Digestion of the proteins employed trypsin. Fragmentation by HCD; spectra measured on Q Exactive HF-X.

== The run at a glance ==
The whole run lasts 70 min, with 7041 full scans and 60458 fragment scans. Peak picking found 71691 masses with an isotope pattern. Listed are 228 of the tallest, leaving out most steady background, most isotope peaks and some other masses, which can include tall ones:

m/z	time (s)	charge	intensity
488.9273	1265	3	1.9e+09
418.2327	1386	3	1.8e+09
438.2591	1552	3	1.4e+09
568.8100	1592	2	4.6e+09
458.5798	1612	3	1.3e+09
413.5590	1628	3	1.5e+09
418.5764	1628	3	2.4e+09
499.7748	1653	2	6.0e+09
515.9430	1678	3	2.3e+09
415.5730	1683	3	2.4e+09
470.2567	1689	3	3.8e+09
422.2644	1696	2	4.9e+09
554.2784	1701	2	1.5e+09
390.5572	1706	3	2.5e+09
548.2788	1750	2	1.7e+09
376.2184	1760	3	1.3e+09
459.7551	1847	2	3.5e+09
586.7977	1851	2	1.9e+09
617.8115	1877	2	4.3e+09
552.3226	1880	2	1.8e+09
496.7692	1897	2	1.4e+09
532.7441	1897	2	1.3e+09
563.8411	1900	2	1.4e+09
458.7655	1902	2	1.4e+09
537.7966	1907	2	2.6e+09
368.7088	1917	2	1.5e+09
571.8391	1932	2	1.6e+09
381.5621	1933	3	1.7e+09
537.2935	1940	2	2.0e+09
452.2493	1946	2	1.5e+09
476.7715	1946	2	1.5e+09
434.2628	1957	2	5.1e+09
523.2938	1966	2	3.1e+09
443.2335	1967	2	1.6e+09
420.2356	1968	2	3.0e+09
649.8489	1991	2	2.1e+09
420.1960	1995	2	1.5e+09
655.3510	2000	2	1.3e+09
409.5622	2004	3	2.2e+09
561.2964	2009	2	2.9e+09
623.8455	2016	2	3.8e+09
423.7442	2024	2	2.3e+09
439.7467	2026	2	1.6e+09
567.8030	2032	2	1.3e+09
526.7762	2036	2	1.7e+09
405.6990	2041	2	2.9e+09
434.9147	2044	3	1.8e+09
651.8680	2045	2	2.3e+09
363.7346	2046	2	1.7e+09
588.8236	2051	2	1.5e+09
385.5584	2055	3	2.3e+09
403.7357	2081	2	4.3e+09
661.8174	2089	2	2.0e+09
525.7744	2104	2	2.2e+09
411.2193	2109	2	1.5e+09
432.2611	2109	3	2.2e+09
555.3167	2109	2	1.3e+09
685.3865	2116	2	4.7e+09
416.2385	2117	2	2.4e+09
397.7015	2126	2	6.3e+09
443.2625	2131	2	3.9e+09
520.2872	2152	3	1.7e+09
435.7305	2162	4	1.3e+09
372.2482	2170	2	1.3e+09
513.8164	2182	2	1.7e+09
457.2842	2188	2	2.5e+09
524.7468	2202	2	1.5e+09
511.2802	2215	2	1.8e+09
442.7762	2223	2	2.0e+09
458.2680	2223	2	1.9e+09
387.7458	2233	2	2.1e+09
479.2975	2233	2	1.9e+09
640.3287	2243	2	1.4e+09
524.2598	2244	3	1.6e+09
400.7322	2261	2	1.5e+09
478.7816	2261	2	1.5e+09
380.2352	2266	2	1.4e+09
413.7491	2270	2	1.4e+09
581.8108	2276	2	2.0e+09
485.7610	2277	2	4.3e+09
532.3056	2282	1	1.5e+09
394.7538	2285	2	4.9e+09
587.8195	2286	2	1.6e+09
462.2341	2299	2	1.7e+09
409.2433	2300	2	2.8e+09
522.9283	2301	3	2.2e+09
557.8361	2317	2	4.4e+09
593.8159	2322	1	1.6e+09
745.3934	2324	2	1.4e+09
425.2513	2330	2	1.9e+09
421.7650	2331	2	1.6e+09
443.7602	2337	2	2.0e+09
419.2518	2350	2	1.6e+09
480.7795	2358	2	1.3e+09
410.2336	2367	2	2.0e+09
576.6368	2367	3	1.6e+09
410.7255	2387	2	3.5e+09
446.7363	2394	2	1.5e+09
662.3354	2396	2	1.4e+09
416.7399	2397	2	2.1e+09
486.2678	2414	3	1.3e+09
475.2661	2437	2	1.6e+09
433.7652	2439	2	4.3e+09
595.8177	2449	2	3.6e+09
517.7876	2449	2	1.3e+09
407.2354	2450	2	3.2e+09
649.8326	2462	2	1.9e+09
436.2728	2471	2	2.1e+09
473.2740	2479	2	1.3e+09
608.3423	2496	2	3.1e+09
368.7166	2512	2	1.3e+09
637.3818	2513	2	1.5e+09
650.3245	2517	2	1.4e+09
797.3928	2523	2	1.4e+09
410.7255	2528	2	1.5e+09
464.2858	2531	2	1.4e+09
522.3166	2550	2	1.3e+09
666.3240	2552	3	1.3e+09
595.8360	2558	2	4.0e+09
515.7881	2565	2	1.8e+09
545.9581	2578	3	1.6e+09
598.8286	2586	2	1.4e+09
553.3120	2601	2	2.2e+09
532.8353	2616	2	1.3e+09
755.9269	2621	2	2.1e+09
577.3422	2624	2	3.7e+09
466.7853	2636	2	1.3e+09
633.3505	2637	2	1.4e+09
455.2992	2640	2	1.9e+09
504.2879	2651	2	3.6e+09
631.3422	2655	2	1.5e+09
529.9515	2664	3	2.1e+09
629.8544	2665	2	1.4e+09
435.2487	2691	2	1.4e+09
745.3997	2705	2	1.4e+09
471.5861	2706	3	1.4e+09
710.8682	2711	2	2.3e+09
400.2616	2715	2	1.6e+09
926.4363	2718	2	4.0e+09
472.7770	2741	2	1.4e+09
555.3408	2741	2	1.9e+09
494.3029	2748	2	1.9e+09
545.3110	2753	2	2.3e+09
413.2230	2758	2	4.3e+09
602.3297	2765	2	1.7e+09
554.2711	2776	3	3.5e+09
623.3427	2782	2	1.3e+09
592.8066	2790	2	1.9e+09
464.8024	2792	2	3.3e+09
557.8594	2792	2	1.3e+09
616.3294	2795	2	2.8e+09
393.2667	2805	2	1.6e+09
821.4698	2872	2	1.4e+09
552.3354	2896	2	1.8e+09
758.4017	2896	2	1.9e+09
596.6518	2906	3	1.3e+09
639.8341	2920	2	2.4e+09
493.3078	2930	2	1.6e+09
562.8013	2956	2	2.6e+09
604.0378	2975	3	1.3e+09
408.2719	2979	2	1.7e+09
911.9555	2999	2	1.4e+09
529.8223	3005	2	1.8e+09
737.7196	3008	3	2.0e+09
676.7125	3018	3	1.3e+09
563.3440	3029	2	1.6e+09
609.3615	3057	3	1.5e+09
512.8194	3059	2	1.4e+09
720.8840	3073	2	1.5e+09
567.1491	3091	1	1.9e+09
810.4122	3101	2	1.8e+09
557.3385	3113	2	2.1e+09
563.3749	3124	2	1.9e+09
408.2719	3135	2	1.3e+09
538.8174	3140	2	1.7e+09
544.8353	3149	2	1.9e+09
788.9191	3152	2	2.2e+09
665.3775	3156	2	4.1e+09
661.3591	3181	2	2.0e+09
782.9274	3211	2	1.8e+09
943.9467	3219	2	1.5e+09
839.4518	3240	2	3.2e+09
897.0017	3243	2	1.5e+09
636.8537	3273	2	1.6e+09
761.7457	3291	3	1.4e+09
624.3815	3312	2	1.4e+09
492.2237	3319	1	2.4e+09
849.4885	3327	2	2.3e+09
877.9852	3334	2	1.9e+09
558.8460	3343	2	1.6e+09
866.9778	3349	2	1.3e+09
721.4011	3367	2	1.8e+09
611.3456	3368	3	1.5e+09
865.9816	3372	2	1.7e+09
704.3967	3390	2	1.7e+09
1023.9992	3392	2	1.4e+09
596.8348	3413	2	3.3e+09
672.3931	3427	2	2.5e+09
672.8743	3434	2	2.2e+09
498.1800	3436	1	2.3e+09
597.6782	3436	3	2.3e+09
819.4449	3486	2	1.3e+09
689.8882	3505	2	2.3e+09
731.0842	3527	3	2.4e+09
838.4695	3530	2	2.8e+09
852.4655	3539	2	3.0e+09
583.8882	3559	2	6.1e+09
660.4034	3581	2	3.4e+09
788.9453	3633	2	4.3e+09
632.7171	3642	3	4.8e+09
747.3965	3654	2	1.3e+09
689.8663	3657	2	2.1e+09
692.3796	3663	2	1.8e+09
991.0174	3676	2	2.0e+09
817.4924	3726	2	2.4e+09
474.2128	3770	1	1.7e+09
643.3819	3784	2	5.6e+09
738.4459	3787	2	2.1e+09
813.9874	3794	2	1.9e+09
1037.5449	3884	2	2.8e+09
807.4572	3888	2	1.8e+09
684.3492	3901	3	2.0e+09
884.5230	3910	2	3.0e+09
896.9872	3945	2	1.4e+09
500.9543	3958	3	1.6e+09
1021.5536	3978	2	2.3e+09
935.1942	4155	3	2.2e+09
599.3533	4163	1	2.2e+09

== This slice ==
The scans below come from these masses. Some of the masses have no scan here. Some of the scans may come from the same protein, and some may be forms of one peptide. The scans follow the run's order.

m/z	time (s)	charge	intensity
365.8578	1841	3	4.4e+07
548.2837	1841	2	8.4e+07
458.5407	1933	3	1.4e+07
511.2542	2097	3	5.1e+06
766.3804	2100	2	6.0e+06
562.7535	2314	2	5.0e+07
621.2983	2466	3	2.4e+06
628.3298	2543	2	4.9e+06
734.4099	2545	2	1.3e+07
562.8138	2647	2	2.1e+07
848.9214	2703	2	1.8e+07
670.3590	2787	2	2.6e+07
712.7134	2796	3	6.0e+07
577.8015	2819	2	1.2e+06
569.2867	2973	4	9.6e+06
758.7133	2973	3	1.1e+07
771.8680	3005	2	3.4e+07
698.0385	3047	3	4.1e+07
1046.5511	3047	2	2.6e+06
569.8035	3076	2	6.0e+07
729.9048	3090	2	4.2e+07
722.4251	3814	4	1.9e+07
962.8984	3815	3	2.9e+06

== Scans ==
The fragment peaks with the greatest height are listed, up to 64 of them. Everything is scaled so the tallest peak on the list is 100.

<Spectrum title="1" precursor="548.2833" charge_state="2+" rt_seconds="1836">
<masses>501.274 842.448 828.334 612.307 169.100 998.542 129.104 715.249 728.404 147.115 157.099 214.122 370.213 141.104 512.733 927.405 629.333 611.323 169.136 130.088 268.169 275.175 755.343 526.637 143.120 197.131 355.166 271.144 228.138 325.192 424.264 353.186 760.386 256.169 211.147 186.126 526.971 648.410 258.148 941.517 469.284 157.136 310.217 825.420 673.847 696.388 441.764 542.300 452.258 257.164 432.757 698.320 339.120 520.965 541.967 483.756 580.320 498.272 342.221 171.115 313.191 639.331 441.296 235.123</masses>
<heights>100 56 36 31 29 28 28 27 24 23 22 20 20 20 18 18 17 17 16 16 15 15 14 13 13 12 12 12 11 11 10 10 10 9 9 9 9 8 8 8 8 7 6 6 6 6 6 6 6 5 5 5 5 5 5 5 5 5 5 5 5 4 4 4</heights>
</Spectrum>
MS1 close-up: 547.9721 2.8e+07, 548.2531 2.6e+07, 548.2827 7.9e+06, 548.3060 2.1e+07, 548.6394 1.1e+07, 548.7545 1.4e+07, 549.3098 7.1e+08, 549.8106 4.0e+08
Peaks accounted for:
147.115	y1
698.320	y6
755.343	y7
171.115	b2
228.138	b3
129.104	y1-18
130.088	y1-17
143.120	a2
Putative peptide: GLGIGPSDHDK 0.90
Protein: ABC transporter ATP-binding protein (ykpA, A0A1D2KY73)

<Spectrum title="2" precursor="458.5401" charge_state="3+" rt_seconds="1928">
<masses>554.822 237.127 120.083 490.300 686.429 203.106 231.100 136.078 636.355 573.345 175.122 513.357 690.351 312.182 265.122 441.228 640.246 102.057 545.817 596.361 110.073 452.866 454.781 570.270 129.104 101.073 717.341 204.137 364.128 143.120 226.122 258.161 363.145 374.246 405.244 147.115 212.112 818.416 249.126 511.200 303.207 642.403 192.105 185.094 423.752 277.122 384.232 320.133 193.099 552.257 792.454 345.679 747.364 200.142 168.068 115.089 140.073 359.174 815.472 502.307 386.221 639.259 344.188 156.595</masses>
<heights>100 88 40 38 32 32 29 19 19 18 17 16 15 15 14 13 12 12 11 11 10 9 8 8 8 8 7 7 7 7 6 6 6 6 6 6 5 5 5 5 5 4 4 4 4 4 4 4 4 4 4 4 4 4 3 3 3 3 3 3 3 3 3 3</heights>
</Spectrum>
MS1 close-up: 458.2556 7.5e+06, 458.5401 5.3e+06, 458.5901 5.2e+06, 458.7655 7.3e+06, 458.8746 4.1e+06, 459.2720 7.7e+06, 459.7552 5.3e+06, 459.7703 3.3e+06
Peaks accounted for:
175.122	y1
312.182	y2
156.595	y2^2
441.228	y3
570.270	y4
717.341	y5
359.174	y5^2
212.112	y3-18^2
552.257	y4-18
277.122	y4-17^2
363.145	b3-18
364.128	b3-17
511.200	b4-17
639.259	b5-18
640.246	b5-17
320.133	b5-18^2
101.073	a1
452.866	p-17^3
102.057	imm(E)
110.073	imm(H)
120.083	imm(F)
Putative peptide: QDHFEFEEHR 0.99
Protein: ABC transporter ATP-binding protein (ykpA, A0A1D2KY73)
Likely interfering peptide: TELAQAVGK [z=2] - y1 147.115, y2 204.137, b2 231.100, y3 303.207, b3 344.188, y4 374.246, y5 502.307, y6 573.345, y7 686.429, y8 815.472

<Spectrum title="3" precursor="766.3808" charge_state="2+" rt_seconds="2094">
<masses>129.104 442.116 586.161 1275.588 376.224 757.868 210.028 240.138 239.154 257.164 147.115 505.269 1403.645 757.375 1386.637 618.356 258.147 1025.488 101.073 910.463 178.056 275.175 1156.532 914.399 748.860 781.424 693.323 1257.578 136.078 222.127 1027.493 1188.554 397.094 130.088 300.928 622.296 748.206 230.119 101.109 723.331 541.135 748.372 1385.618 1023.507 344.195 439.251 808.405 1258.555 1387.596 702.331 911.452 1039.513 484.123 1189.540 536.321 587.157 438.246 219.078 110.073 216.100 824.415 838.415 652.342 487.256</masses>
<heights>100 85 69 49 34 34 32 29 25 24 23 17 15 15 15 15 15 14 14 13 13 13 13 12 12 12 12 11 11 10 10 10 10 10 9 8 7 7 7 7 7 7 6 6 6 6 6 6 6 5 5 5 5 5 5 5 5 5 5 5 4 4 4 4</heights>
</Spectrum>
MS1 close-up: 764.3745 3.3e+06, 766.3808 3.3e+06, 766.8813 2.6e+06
Peaks accounted for:
147.115	y1
275.175	y2
376.224	y3
505.269	y4
618.356	y5
781.424	y6
910.463	y7
1025.488	y8
1188.554	y9
1275.588	y10
1403.645	y11
702.331	y11^2
257.164	b2
344.195	b3
622.296	b5
914.399	b7
1027.493	b8
1156.532	b9
1257.578	b10
693.323	b11^2
129.104	y1-18
130.088	y1-17
258.147	y2-17
487.256	y4-18
1258.555	y10-17
1386.637	y11-17
239.154	b2-18
240.138	b2-17
101.109	a1
757.375	p-18^2
757.868	p-17^2
216.100	internal-QS
230.119	internal-TQ
101.073	imm(Q)
136.078	imm(Y)
Putative peptide: KQSYDEYLETQK 0.99
Protein: ABC transporter ATP-binding protein (ykpA, A0A1D2KY73)

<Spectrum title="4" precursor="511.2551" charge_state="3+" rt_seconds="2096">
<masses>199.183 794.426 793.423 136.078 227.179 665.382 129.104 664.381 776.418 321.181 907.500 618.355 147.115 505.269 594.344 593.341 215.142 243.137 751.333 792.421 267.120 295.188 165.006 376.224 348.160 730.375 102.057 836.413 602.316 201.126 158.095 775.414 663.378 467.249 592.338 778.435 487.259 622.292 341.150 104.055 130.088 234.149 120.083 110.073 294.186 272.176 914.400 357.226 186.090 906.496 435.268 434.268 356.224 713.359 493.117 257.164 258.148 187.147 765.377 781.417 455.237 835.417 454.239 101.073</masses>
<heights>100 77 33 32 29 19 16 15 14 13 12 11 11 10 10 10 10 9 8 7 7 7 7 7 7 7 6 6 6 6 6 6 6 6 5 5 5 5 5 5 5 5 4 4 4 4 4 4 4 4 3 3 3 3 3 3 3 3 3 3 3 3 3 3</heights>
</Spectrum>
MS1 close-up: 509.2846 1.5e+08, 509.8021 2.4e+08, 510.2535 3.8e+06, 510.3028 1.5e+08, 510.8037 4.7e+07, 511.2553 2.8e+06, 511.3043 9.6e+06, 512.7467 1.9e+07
The same neutral mass as scan 3, in a different charge state and at about the same time. Shared peaks include scan 3's b2, b5, b7, y1, y3, y4, y5 and y6.
Peaks accounted for:
147.115	y1
376.224	y3
505.269	y4
618.355	y5
781.417	y6
257.164	b2
622.292	b5
751.333	b6
914.400	b7
129.104	y1-18
130.088	y1-17
258.148	y2-17
487.259	y4-18
120.083	b2-18^2
101.073	imm(Q)
102.057	imm(E)
136.078	imm(Y)
Putative peptide: KQSYDEYLETQK 0.99
Protein: ABC transporter ATP-binding protein (ykpA, A0A1D2KY73)
Likely interfering peptide: LIEAGTISSK [z=2] - b2 227.179, y2 234.149, y3 321.181, b3 356.224, y4 434.268, y6 592.338, y7 663.378, y8 792.421

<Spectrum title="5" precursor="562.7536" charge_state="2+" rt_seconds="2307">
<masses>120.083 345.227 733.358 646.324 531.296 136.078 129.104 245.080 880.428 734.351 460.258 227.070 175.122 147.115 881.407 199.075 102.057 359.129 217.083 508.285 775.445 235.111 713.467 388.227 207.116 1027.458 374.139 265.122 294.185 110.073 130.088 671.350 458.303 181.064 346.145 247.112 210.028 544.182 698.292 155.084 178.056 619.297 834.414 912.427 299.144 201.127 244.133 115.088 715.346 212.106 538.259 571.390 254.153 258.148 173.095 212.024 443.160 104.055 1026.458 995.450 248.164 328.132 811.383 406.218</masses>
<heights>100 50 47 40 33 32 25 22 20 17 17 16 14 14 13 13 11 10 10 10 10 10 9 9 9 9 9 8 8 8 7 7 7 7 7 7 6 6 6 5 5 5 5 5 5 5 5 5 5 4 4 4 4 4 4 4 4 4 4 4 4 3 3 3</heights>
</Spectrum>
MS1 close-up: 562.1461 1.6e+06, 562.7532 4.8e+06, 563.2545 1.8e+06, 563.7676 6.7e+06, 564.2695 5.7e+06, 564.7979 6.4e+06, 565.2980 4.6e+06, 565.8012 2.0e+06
Peaks accounted for:
175.122	y1
345.227	y3
460.258	y4
531.296	y5
646.324	y6
733.358	y7
880.428	y8
995.450	y9
245.080	b2
715.346	y7-18
227.070	b2-18
374.139	b3-18
102.057	a1
217.083	a2
207.116	internal-FS-28
235.111	internal-FS
120.083	imm(F)
Putative peptide: EDFSDADGLR 0.99
Protein: ABC transporter ATP-binding protein (ykpA, A0A1D2KY73)

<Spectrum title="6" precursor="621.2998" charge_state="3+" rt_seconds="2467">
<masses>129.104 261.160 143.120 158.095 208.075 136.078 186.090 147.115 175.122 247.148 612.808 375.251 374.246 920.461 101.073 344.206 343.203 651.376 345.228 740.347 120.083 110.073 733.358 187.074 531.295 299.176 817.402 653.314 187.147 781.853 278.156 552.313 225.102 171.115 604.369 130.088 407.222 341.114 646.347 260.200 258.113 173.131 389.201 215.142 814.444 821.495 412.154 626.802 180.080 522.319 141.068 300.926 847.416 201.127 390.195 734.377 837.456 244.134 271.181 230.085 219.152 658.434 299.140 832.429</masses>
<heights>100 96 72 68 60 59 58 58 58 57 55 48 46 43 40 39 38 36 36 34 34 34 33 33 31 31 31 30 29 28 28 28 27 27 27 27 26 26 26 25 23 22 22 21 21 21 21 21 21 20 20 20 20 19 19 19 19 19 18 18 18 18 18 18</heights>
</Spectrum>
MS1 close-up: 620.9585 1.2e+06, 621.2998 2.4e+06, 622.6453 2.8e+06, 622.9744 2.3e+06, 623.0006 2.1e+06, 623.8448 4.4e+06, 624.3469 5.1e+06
Peaks accounted for:
175.122	y1
345.228	y3
531.295	y5
733.358	y7
626.802	y11^2
781.853	y13^2
186.090	b2
299.176	b3
158.095	a2
271.181	a3
120.083	imm(F)
136.078	imm(Y)
Putative peptide: NAIYM[Oxidation]KEDFSDADGLR at M+1 0.75
Protein: ABC transporter ATP-binding protein (ykpA, A0A1D2KY73), if the peptide is right

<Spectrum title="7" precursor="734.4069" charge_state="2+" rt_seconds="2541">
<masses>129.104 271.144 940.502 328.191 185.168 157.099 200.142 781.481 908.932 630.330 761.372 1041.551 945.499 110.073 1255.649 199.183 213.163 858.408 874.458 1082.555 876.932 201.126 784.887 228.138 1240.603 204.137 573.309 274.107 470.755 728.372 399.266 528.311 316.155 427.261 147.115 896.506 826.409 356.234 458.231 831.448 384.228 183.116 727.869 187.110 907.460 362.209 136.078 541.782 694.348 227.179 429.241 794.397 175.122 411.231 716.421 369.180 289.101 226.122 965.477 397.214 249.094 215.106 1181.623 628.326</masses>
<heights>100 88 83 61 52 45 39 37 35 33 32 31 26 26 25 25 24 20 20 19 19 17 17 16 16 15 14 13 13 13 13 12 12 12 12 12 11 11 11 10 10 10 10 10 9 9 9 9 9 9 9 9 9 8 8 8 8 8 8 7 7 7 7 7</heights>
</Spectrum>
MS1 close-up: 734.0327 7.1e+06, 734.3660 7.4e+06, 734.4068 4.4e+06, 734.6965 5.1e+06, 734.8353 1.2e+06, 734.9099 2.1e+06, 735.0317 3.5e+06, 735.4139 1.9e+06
Peaks accounted for:
147.115	y1
940.502	y8
470.755	y8^2
1041.551	y9
1255.649	y11
628.326	y11^2
213.163	b2
328.191	b3
427.261	b4
528.311	b5
129.104	y1-18
185.168	a2
399.266	a4
316.155	internal-DVT
429.241	internal-IDVT
136.078	imm(Y)
Putative peptide: VIDVTPGSFYNKK 0.90
Protein: ABC transporter ATP-binding protein (ykpA, A0A1D2KY73)

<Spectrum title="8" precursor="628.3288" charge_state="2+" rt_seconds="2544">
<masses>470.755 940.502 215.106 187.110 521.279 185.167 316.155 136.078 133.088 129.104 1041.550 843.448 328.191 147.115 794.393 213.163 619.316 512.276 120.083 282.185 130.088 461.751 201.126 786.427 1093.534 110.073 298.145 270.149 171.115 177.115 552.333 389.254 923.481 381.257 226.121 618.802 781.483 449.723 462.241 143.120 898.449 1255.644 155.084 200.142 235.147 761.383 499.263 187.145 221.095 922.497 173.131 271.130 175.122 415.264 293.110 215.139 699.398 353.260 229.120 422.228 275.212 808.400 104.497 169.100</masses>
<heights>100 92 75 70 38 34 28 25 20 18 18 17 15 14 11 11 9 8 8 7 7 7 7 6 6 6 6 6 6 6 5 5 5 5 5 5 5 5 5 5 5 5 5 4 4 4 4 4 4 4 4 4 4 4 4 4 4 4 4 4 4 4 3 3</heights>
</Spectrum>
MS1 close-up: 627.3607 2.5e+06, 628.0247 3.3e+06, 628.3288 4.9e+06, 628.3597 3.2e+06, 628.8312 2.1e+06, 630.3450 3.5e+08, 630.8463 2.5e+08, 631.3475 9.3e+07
Compared with scan 7, this peptide measures about 212.16 Da lighter. Recurring here: scan 7's y1, y8, y8^2 and y9. Moved by the same mass: that scan's b4 to 215.106 (b2 here), b5 to 316.155 (b3 here).
Peaks accounted for:
147.115	y1
275.212	y2
389.254	y3
699.398	y5
786.427	y6
843.448	y7
422.228	y7^2
940.502	y8
470.755	y8^2
1041.550	y9
521.279	y9^2
215.106	b2
316.155	b3
129.104	y1-18
130.088	y1-17
922.497	y8-18
923.481	y8-17
461.751	y8-18^2
462.241	y8-17^2
512.276	y9-18^2
298.145	b3-18
187.110	a2
619.316	p-18^2
1255.644	p
155.084	internal-PG
173.131	internal-VT-28
201.126	internal-VT
120.083	imm(F)
136.078	imm(Y)
Putative peptide: DVTPGSFYNKK 0.99
Protein: ABC transporter ATP-binding protein (ykpA, A0A1D2KY73)

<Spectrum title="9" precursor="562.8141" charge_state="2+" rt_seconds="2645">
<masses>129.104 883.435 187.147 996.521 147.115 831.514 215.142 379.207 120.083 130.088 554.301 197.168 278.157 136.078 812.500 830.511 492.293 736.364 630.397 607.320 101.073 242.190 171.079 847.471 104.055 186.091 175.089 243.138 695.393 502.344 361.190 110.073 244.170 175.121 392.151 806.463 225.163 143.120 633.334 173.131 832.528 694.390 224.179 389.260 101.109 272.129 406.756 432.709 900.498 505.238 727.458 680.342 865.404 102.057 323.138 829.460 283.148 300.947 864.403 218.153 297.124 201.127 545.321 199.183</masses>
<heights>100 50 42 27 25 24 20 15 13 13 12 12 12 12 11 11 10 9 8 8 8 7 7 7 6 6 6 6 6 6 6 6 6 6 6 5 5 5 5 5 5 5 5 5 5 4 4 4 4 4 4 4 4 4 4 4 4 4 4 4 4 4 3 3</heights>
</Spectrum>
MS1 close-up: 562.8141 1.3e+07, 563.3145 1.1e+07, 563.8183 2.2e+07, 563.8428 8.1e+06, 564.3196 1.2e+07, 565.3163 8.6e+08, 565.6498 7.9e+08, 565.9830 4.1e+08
Peaks accounted for:
147.115	y1
278.157	y2
379.207	y3
492.293	y4
607.320	y5
736.364	y6
883.435	y7
996.521	y8
242.190	b2
389.260	b3
633.334	b5
847.471	b7
129.104	y1-18
130.088	y1-17
224.179	b2-18
225.163	b2-17
829.460	b7-18
101.109	a1
554.301	p-17^2
392.151	internal-FED
505.238	internal-LFED
102.057	imm(E)
104.055	imm(M)
120.083	imm(F)
Putative peptide: KLFEDITMK 0.99
Protein: ABC transporter ATP-binding protein (ykpA, A0A1D2KY73)

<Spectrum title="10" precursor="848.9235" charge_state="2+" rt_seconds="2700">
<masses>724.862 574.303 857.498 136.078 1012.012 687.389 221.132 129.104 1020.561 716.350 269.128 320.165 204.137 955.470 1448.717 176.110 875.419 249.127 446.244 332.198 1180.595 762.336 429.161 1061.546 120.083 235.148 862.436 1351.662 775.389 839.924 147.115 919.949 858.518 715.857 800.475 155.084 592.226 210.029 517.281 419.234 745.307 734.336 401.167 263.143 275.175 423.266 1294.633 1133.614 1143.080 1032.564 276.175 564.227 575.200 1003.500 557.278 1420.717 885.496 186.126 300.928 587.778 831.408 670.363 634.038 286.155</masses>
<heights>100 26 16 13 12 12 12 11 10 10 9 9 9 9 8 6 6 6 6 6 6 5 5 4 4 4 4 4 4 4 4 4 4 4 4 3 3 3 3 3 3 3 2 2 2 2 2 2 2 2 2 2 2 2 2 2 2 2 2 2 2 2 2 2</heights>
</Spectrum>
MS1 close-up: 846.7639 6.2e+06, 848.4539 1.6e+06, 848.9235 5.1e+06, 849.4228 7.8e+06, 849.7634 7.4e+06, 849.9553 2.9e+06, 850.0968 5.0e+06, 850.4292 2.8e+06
Peaks accounted for:
147.115	y1
204.137	y2
275.175	y3
332.198	y4
446.244	y5
517.281	y6
574.303	y7
687.389	y8
800.475	y9
857.498	y10
1020.561	y11
1180.595	y12
1294.633	y13
1351.662	y14
1448.717	y15
724.862	y15^2
775.389	y16^2
249.127	b2
129.104	y1-18
186.126	y2-18
557.278	y7-17
670.363	y8-17
716.350	y15-17^2
221.132	a2
839.924	p-18^2
155.084	internal-PG
269.128	internal-PGN
429.161	internal-PGNC[Carbamidomethyl]
592.226	internal-PGNC[Carbamidomethyl]Y
120.083	imm(F)
136.078	imm(Y)
Putative peptide: FTPGNC[Carbamidomethyl]YGLIGANGAGK 0.99
Protein: ABC transporter ATP-binding protein (ykpA, A0A1D2KY73)

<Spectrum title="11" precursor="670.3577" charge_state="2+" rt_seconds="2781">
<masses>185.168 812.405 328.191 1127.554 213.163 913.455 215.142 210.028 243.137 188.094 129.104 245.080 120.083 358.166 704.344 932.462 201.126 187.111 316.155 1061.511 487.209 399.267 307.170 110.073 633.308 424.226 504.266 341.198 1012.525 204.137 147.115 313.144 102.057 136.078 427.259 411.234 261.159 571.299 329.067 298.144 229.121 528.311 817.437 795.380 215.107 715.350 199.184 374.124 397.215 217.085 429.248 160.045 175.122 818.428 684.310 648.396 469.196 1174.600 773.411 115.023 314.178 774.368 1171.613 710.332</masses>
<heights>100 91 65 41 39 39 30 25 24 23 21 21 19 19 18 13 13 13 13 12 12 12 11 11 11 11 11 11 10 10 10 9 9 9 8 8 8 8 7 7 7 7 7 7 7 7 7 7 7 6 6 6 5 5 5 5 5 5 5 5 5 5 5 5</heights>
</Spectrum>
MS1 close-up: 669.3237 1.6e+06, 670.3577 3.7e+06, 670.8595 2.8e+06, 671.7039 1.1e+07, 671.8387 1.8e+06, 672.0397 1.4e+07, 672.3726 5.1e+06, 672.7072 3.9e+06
Relative to scan 7, this peptide measures about 128.10 Da lighter. Shared peaks include that scan's b2, b3, b4, b5 and y1. Moved by the same mass: scan 7's y8 to 812.405 (y7 here), y9 to 913.455 (y8 here), y11 to 1127.554 (y10 here).
Peaks accounted for:
147.115	y1
261.159	y2
424.226	y3
571.299	y4
715.350	y6
812.405	y7
913.455	y8
1012.525	y9
1127.554	y10
213.163	b2
328.191	b3
427.259	b4
528.311	b5
129.104	y1-18
795.380	y7-17
185.168	a2
399.267	a4
187.111	internal-DV-28
201.126	internal-VT
215.107	internal-DV
229.121	internal-ID
298.144	internal-DVT-18
316.155	internal-DVT
120.083	imm(F)
136.078	imm(Y)
Putative peptide: VIDVTPGSFYNK 0.99
Protein: ABC transporter ATP-binding protein (ykpA, A0A1D2KY73)

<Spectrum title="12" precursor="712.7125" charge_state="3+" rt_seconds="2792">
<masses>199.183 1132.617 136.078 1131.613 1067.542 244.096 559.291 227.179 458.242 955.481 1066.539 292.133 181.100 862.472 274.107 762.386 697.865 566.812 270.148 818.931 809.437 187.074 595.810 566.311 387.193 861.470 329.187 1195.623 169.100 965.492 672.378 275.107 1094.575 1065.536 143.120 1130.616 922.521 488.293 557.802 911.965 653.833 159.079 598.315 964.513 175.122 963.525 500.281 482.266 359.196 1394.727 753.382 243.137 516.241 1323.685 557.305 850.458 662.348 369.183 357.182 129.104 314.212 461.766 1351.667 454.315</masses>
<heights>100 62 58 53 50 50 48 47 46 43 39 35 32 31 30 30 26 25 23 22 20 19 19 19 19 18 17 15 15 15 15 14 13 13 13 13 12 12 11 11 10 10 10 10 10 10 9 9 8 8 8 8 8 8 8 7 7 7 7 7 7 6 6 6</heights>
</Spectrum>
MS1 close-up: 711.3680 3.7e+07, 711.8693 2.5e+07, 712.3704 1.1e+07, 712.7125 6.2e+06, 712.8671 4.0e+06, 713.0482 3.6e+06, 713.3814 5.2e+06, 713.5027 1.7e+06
Peaks accounted for:
175.122	y1
181.100	y3^2
458.242	y4
559.291	y5
672.378	y6
809.437	y7
922.521	y8
461.766	y8^2
1094.575	y10
1195.623	y11
598.315	y11^2
1323.685	y12
662.348	y12^2
1394.727	y13
697.865	y13^2
762.386	y14^2
818.931	y15^2
911.965	y17^2
955.481	y18^2
227.179	b2
314.212	b3
500.281	b5
653.833	y12-17^2
753.382	y14-18^2
482.266	b5-18
199.183	a2
159.079	internal-TG
187.074	internal-GE
243.137	internal-EI
274.107	internal-SGE
387.193	internal-LSGE
Putative peptide: ILSGEIEAQTGDIHITPGER 0.99
Protein: ABC transporter ATP-binding protein (ykpA, A0A1D2KY73)

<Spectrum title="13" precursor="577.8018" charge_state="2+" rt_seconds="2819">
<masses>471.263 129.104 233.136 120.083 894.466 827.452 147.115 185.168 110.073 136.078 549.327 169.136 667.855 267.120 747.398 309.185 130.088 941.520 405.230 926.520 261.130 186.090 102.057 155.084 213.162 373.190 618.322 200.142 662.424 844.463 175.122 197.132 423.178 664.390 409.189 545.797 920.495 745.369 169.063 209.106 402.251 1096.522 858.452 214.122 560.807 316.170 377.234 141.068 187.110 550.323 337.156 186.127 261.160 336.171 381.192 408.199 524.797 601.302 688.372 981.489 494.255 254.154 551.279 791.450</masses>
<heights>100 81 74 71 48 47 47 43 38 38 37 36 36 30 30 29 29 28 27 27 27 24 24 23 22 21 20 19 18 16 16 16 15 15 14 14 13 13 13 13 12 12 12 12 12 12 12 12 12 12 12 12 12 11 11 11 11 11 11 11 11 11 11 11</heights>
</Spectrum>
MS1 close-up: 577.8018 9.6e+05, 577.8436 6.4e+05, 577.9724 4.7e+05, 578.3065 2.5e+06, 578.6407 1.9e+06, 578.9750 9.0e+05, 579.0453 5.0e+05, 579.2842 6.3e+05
Peaks accounted for:
147.115	y1
747.398	y7
894.466	y8
261.130	b2
408.199	b3
129.104	y1-18
130.088	y1-17
197.132	b2-64
233.136	a2
545.797	p-64^2
102.057	imm(E)
120.083	imm(F)
Putative peptide: M[Oxidation]LFSGDEVLK 0.90
Protein: ABC transporter ATP-binding protein (ykpA, A0A1D2KY73)

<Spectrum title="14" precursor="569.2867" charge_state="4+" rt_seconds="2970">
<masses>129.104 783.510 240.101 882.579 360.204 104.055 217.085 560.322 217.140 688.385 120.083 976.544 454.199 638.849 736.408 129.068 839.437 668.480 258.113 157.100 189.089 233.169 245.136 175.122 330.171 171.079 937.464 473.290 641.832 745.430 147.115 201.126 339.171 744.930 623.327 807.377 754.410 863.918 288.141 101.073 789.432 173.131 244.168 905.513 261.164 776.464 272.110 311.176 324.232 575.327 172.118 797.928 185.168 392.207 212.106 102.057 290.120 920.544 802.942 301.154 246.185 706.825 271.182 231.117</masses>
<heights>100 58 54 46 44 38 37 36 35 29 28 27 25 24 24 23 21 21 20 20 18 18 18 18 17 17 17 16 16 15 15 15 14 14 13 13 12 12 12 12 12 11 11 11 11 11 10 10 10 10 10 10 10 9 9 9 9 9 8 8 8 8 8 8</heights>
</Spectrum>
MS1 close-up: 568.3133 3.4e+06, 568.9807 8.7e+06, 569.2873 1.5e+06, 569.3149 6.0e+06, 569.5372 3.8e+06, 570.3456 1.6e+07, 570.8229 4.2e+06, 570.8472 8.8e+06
Peaks accounted for:
175.122	y1
360.204	y3
473.290	y4
560.322	y5
688.385	y6
789.432	y7
807.377	y13^2
863.918	y14^2
157.100	b2
288.141	b3
129.104	a2
392.207	internal-MLF
101.073	imm(Q)
104.055	imm(M)
120.083	imm(F)
Putative peptide: GVMLFIC[Carbamidomethyl]HDHQFTQSLANR 0.99
Protein: ABC transporter ATP-binding protein (ykpA, A0A1D2KY73)
Likely interfering peptide: TDLVNSVAEATELSKK [z=3] - y1 147.115, b2 217.085, b3 330.171, y7 776.464, y8 905.513, y9 976.544

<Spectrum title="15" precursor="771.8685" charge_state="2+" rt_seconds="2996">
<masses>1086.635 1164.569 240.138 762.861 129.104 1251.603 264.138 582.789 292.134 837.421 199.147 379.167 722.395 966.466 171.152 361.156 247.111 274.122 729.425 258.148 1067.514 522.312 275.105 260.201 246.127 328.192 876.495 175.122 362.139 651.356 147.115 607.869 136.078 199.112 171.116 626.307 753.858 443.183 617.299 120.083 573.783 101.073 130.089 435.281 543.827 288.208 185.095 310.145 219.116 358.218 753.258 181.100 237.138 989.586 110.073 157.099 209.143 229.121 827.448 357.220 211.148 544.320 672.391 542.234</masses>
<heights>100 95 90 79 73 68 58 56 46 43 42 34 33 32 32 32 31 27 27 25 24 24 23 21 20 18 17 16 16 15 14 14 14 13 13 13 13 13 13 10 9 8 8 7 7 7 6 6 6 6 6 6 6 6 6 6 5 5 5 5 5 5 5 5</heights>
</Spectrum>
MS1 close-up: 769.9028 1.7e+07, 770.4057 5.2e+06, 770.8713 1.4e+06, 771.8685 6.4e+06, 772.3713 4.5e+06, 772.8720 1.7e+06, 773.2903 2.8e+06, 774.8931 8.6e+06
Peaks accounted for:
175.122	y1
288.208	y2
435.281	y3
522.312	y4
651.356	y5
722.395	y6
837.421	y7
966.466	y8
1067.514	y9
1164.569	y10
582.789	y10^2
1251.603	y11
626.307	y11^2
292.134	b2
379.167	b3
573.783	y10-18^2
617.299	y11-18^2
274.122	b2-18
275.105	b2-17
361.156	b3-18
362.139	b3-17
101.073	a1
264.138	a2
762.861	p-18^2
157.099	internal-SP-28
171.116	internal-PT-28
181.100	internal-PT-18
185.095	internal-SP
199.112	internal-PT
443.183	internal-PTED
120.083	imm(F)
136.078	imm(Y)
Putative peptide: QYSPTEDAESFLR 0.99
Protein: ABC transporter ATP-binding protein (ykpA, A0A1D2KY73)

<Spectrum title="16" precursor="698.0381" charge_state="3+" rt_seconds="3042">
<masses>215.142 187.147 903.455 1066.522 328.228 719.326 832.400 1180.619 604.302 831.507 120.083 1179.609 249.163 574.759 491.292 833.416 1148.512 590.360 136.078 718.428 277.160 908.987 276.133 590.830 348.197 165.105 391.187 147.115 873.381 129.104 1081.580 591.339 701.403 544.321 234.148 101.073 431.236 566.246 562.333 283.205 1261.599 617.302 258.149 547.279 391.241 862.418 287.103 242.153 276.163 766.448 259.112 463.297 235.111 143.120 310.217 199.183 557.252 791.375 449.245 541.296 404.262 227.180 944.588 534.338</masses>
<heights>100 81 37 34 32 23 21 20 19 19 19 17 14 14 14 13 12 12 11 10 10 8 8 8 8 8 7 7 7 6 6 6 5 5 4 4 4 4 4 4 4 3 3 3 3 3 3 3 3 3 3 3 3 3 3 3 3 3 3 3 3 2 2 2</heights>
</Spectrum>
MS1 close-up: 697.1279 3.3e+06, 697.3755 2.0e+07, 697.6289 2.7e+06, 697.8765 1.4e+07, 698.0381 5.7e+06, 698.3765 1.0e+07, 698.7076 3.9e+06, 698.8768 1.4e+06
Peaks accounted for:
147.115	y1
234.148	y2
491.292	y5
590.360	y6
831.507	y8
944.588	y9
908.987	y17^2
862.418	b7
1148.512	b10
574.759	b10^2
1261.599	b11
129.104	y1-18
259.112	b2-17
566.246	b10-17^2
101.073	imm(Q)
120.083	imm(F)
Putative peptide: FQSDREVGNDILQVSGLSK 0.90
Protein: ABC transporter ATP-binding protein (ykpA, A0A1D2KY73)
Likely interfering peptide: TLLYAINGGVDEK [z=2] - b2 215.142, b3 328.228, y3 391.187, y5 547.279, b5 562.333, y6 604.302

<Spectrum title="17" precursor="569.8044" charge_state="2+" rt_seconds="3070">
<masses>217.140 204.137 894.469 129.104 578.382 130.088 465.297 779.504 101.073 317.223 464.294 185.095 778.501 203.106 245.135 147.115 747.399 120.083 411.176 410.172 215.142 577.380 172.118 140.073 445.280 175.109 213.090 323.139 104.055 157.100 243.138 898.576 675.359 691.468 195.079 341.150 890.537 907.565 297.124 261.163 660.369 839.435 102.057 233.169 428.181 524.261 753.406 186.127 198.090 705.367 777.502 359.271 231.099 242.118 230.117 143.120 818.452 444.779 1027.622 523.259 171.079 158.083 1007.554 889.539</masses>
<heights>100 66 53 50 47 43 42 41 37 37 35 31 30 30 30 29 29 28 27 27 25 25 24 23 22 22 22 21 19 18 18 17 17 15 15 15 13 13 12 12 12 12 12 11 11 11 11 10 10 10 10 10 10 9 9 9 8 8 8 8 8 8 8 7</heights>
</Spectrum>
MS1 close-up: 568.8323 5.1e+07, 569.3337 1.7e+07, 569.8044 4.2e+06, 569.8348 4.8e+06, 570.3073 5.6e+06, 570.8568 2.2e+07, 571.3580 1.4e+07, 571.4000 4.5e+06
Relative to scan 13, the neutral mass is about 15.99 Da lighter. Shared peaks include scan 13's y1, y7 and y8. Moved by the same mass: that scan's b2 to 245.135.
Peaks accounted for:
147.115	y1
359.271	y3
660.369	y6
747.399	y7
894.469	y8
1007.554	y9
245.135	b2
129.104	y1-18
130.088	y1-17
217.140	a2
102.057	imm(E)
104.055	imm(M)
120.083	imm(F)
Putative peptide: MLFSGDEVLK 0.98
Protein: ABC transporter ATP-binding protein (ykpA, A0A1D2KY73)

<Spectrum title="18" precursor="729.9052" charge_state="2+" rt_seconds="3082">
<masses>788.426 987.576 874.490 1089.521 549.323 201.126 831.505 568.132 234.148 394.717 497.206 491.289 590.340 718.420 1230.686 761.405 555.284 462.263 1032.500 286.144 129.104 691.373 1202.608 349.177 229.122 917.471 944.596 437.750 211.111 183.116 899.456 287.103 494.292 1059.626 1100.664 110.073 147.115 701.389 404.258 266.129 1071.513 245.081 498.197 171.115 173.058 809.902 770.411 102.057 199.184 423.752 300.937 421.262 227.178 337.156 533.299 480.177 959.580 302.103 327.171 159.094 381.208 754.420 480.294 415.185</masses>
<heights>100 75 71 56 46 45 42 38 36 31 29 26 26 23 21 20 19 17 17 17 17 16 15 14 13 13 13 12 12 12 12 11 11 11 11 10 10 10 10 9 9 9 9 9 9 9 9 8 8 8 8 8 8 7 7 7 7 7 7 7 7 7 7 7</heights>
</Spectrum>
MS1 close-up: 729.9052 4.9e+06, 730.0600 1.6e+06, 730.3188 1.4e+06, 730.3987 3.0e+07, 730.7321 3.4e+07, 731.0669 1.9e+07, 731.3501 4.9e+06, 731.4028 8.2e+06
Relative to scan 16, this peptide measures about 633.30 Da lighter. Shared peaks include scan 16's y1, y2, y5, y8 and y9. Shifted by that mass: scan 16's b7 to 229.122 (b2 here).
Peaks accounted for:
147.115	y1
234.148	y2
404.258	y4
491.289	y5
718.420	y7
831.505	y8
944.596	y9
1059.626	y10
1230.686	y12
229.122	b2
286.144	b3
129.104	y1-18
701.389	y7-17
211.111	b2-18
497.206	b5-18
102.057	a1
201.126	a2
287.103	internal-GND
Putative peptide: EVGNDILQVSGLSK 0.99
Protein: ABC transporter ATP-binding protein (ykpA, A0A1D2KY73)

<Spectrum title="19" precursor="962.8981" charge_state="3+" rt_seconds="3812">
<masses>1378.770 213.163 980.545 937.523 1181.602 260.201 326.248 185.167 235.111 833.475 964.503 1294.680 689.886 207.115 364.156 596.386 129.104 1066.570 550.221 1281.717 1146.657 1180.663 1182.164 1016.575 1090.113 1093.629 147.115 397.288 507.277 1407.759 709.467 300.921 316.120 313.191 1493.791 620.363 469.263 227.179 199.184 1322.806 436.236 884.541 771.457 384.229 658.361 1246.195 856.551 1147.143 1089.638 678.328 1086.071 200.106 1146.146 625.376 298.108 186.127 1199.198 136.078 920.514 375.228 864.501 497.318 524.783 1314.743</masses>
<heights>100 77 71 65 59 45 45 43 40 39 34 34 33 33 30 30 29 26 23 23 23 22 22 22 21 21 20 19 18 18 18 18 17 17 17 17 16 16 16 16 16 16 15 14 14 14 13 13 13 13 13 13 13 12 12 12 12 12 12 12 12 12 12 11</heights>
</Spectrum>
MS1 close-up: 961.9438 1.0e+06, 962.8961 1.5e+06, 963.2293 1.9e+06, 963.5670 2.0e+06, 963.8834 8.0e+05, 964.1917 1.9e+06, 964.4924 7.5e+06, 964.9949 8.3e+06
Peaks accounted for:
147.115	y1
260.201	y2
375.228	y3
625.376	y5
313.191	y5^2
937.523	y8
469.263	y8^2
1066.570	y9
1181.602	y10
1294.680	y11
1407.759	y12
1146.146	y20^2
213.163	b2
326.248	b3
397.288	b4
596.386	b6
709.467	b7
856.551	b8
129.104	y1-18
524.783	y9-18^2
185.167	a2
384.229	internal-LAQA
678.328	internal-PTNHLD
1146.657	y20^2+i
Putative peptide: VLLAQALFGKPDILLLDEPTNHLDLK 0.99
Protein: ABC transporter ATP-binding protein (ykpA, A0A1D2KY73)

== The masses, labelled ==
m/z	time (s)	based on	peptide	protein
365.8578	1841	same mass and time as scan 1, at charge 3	GLGIGPSDHDK	ykpA
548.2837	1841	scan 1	GLGIGPSDHDK	ykpA
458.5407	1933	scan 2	QDHFEFEEHR	ykpA
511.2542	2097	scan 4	KQSYDEYLETQK	ykpA
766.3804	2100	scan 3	KQSYDEYLETQK	ykpA
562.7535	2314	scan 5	EDFSDADGLR	ykpA
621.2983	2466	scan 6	NAIYM[Oxidation]KEDFSDADGLR at M+1 (uncertain)	ykpA, if the peptide is right
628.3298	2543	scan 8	DVTPGSFYNKK	ykpA
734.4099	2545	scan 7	VIDVTPGSFYNKK	ykpA
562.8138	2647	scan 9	KLFEDITMK	ykpA
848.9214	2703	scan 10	FTPGNC[Carbamidomethyl]YGLIGANGAGK	ykpA
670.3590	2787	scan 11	VIDVTPGSFYNK	ykpA
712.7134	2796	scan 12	ILSGEIEAQTGDIHITPGER	ykpA
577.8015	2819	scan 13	M[Oxidation]LFSGDEVLK	ykpA
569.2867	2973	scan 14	GVMLFIC[Carbamidomethyl]HDHQFTQSLANR	ykpA
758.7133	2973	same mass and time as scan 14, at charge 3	GVMLFIC[Carbamidomethyl]HDHQFTQSLANR	ykpA
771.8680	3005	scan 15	QYSPTEDAESFLR	ykpA
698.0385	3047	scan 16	FQSDREVGNDILQVSGLSK	ykpA
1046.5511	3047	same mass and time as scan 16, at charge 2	FQSDREVGNDILQVSGLSK	ykpA
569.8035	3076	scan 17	MLFSGDEVLK	ykpA
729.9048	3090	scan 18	EVGNDILQVSGLSK	ykpA
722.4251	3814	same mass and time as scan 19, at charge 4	VLLAQALFGKPDILLLDEPTNHLDLK	ykpA
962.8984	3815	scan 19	VLLAQALFGKPDILLLDEPTNHLDLK	ykpA

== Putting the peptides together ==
- Scans 1, 2, 3, 4, 5, 7, 8, 9, 10, 11, 12, 13, 14, 15, 16, 17, 18 and 19: 16 peptides of ABC transporter ATP-binding protein (ykpA, A0A1D2KY73). These scans cover residues 16-41, 47-66, 72-81, 107-116, 142-152, 165-190, 310-328, 408-420, 426-435 and 487-529 of its 529 residues. Scan 6 may belong here too.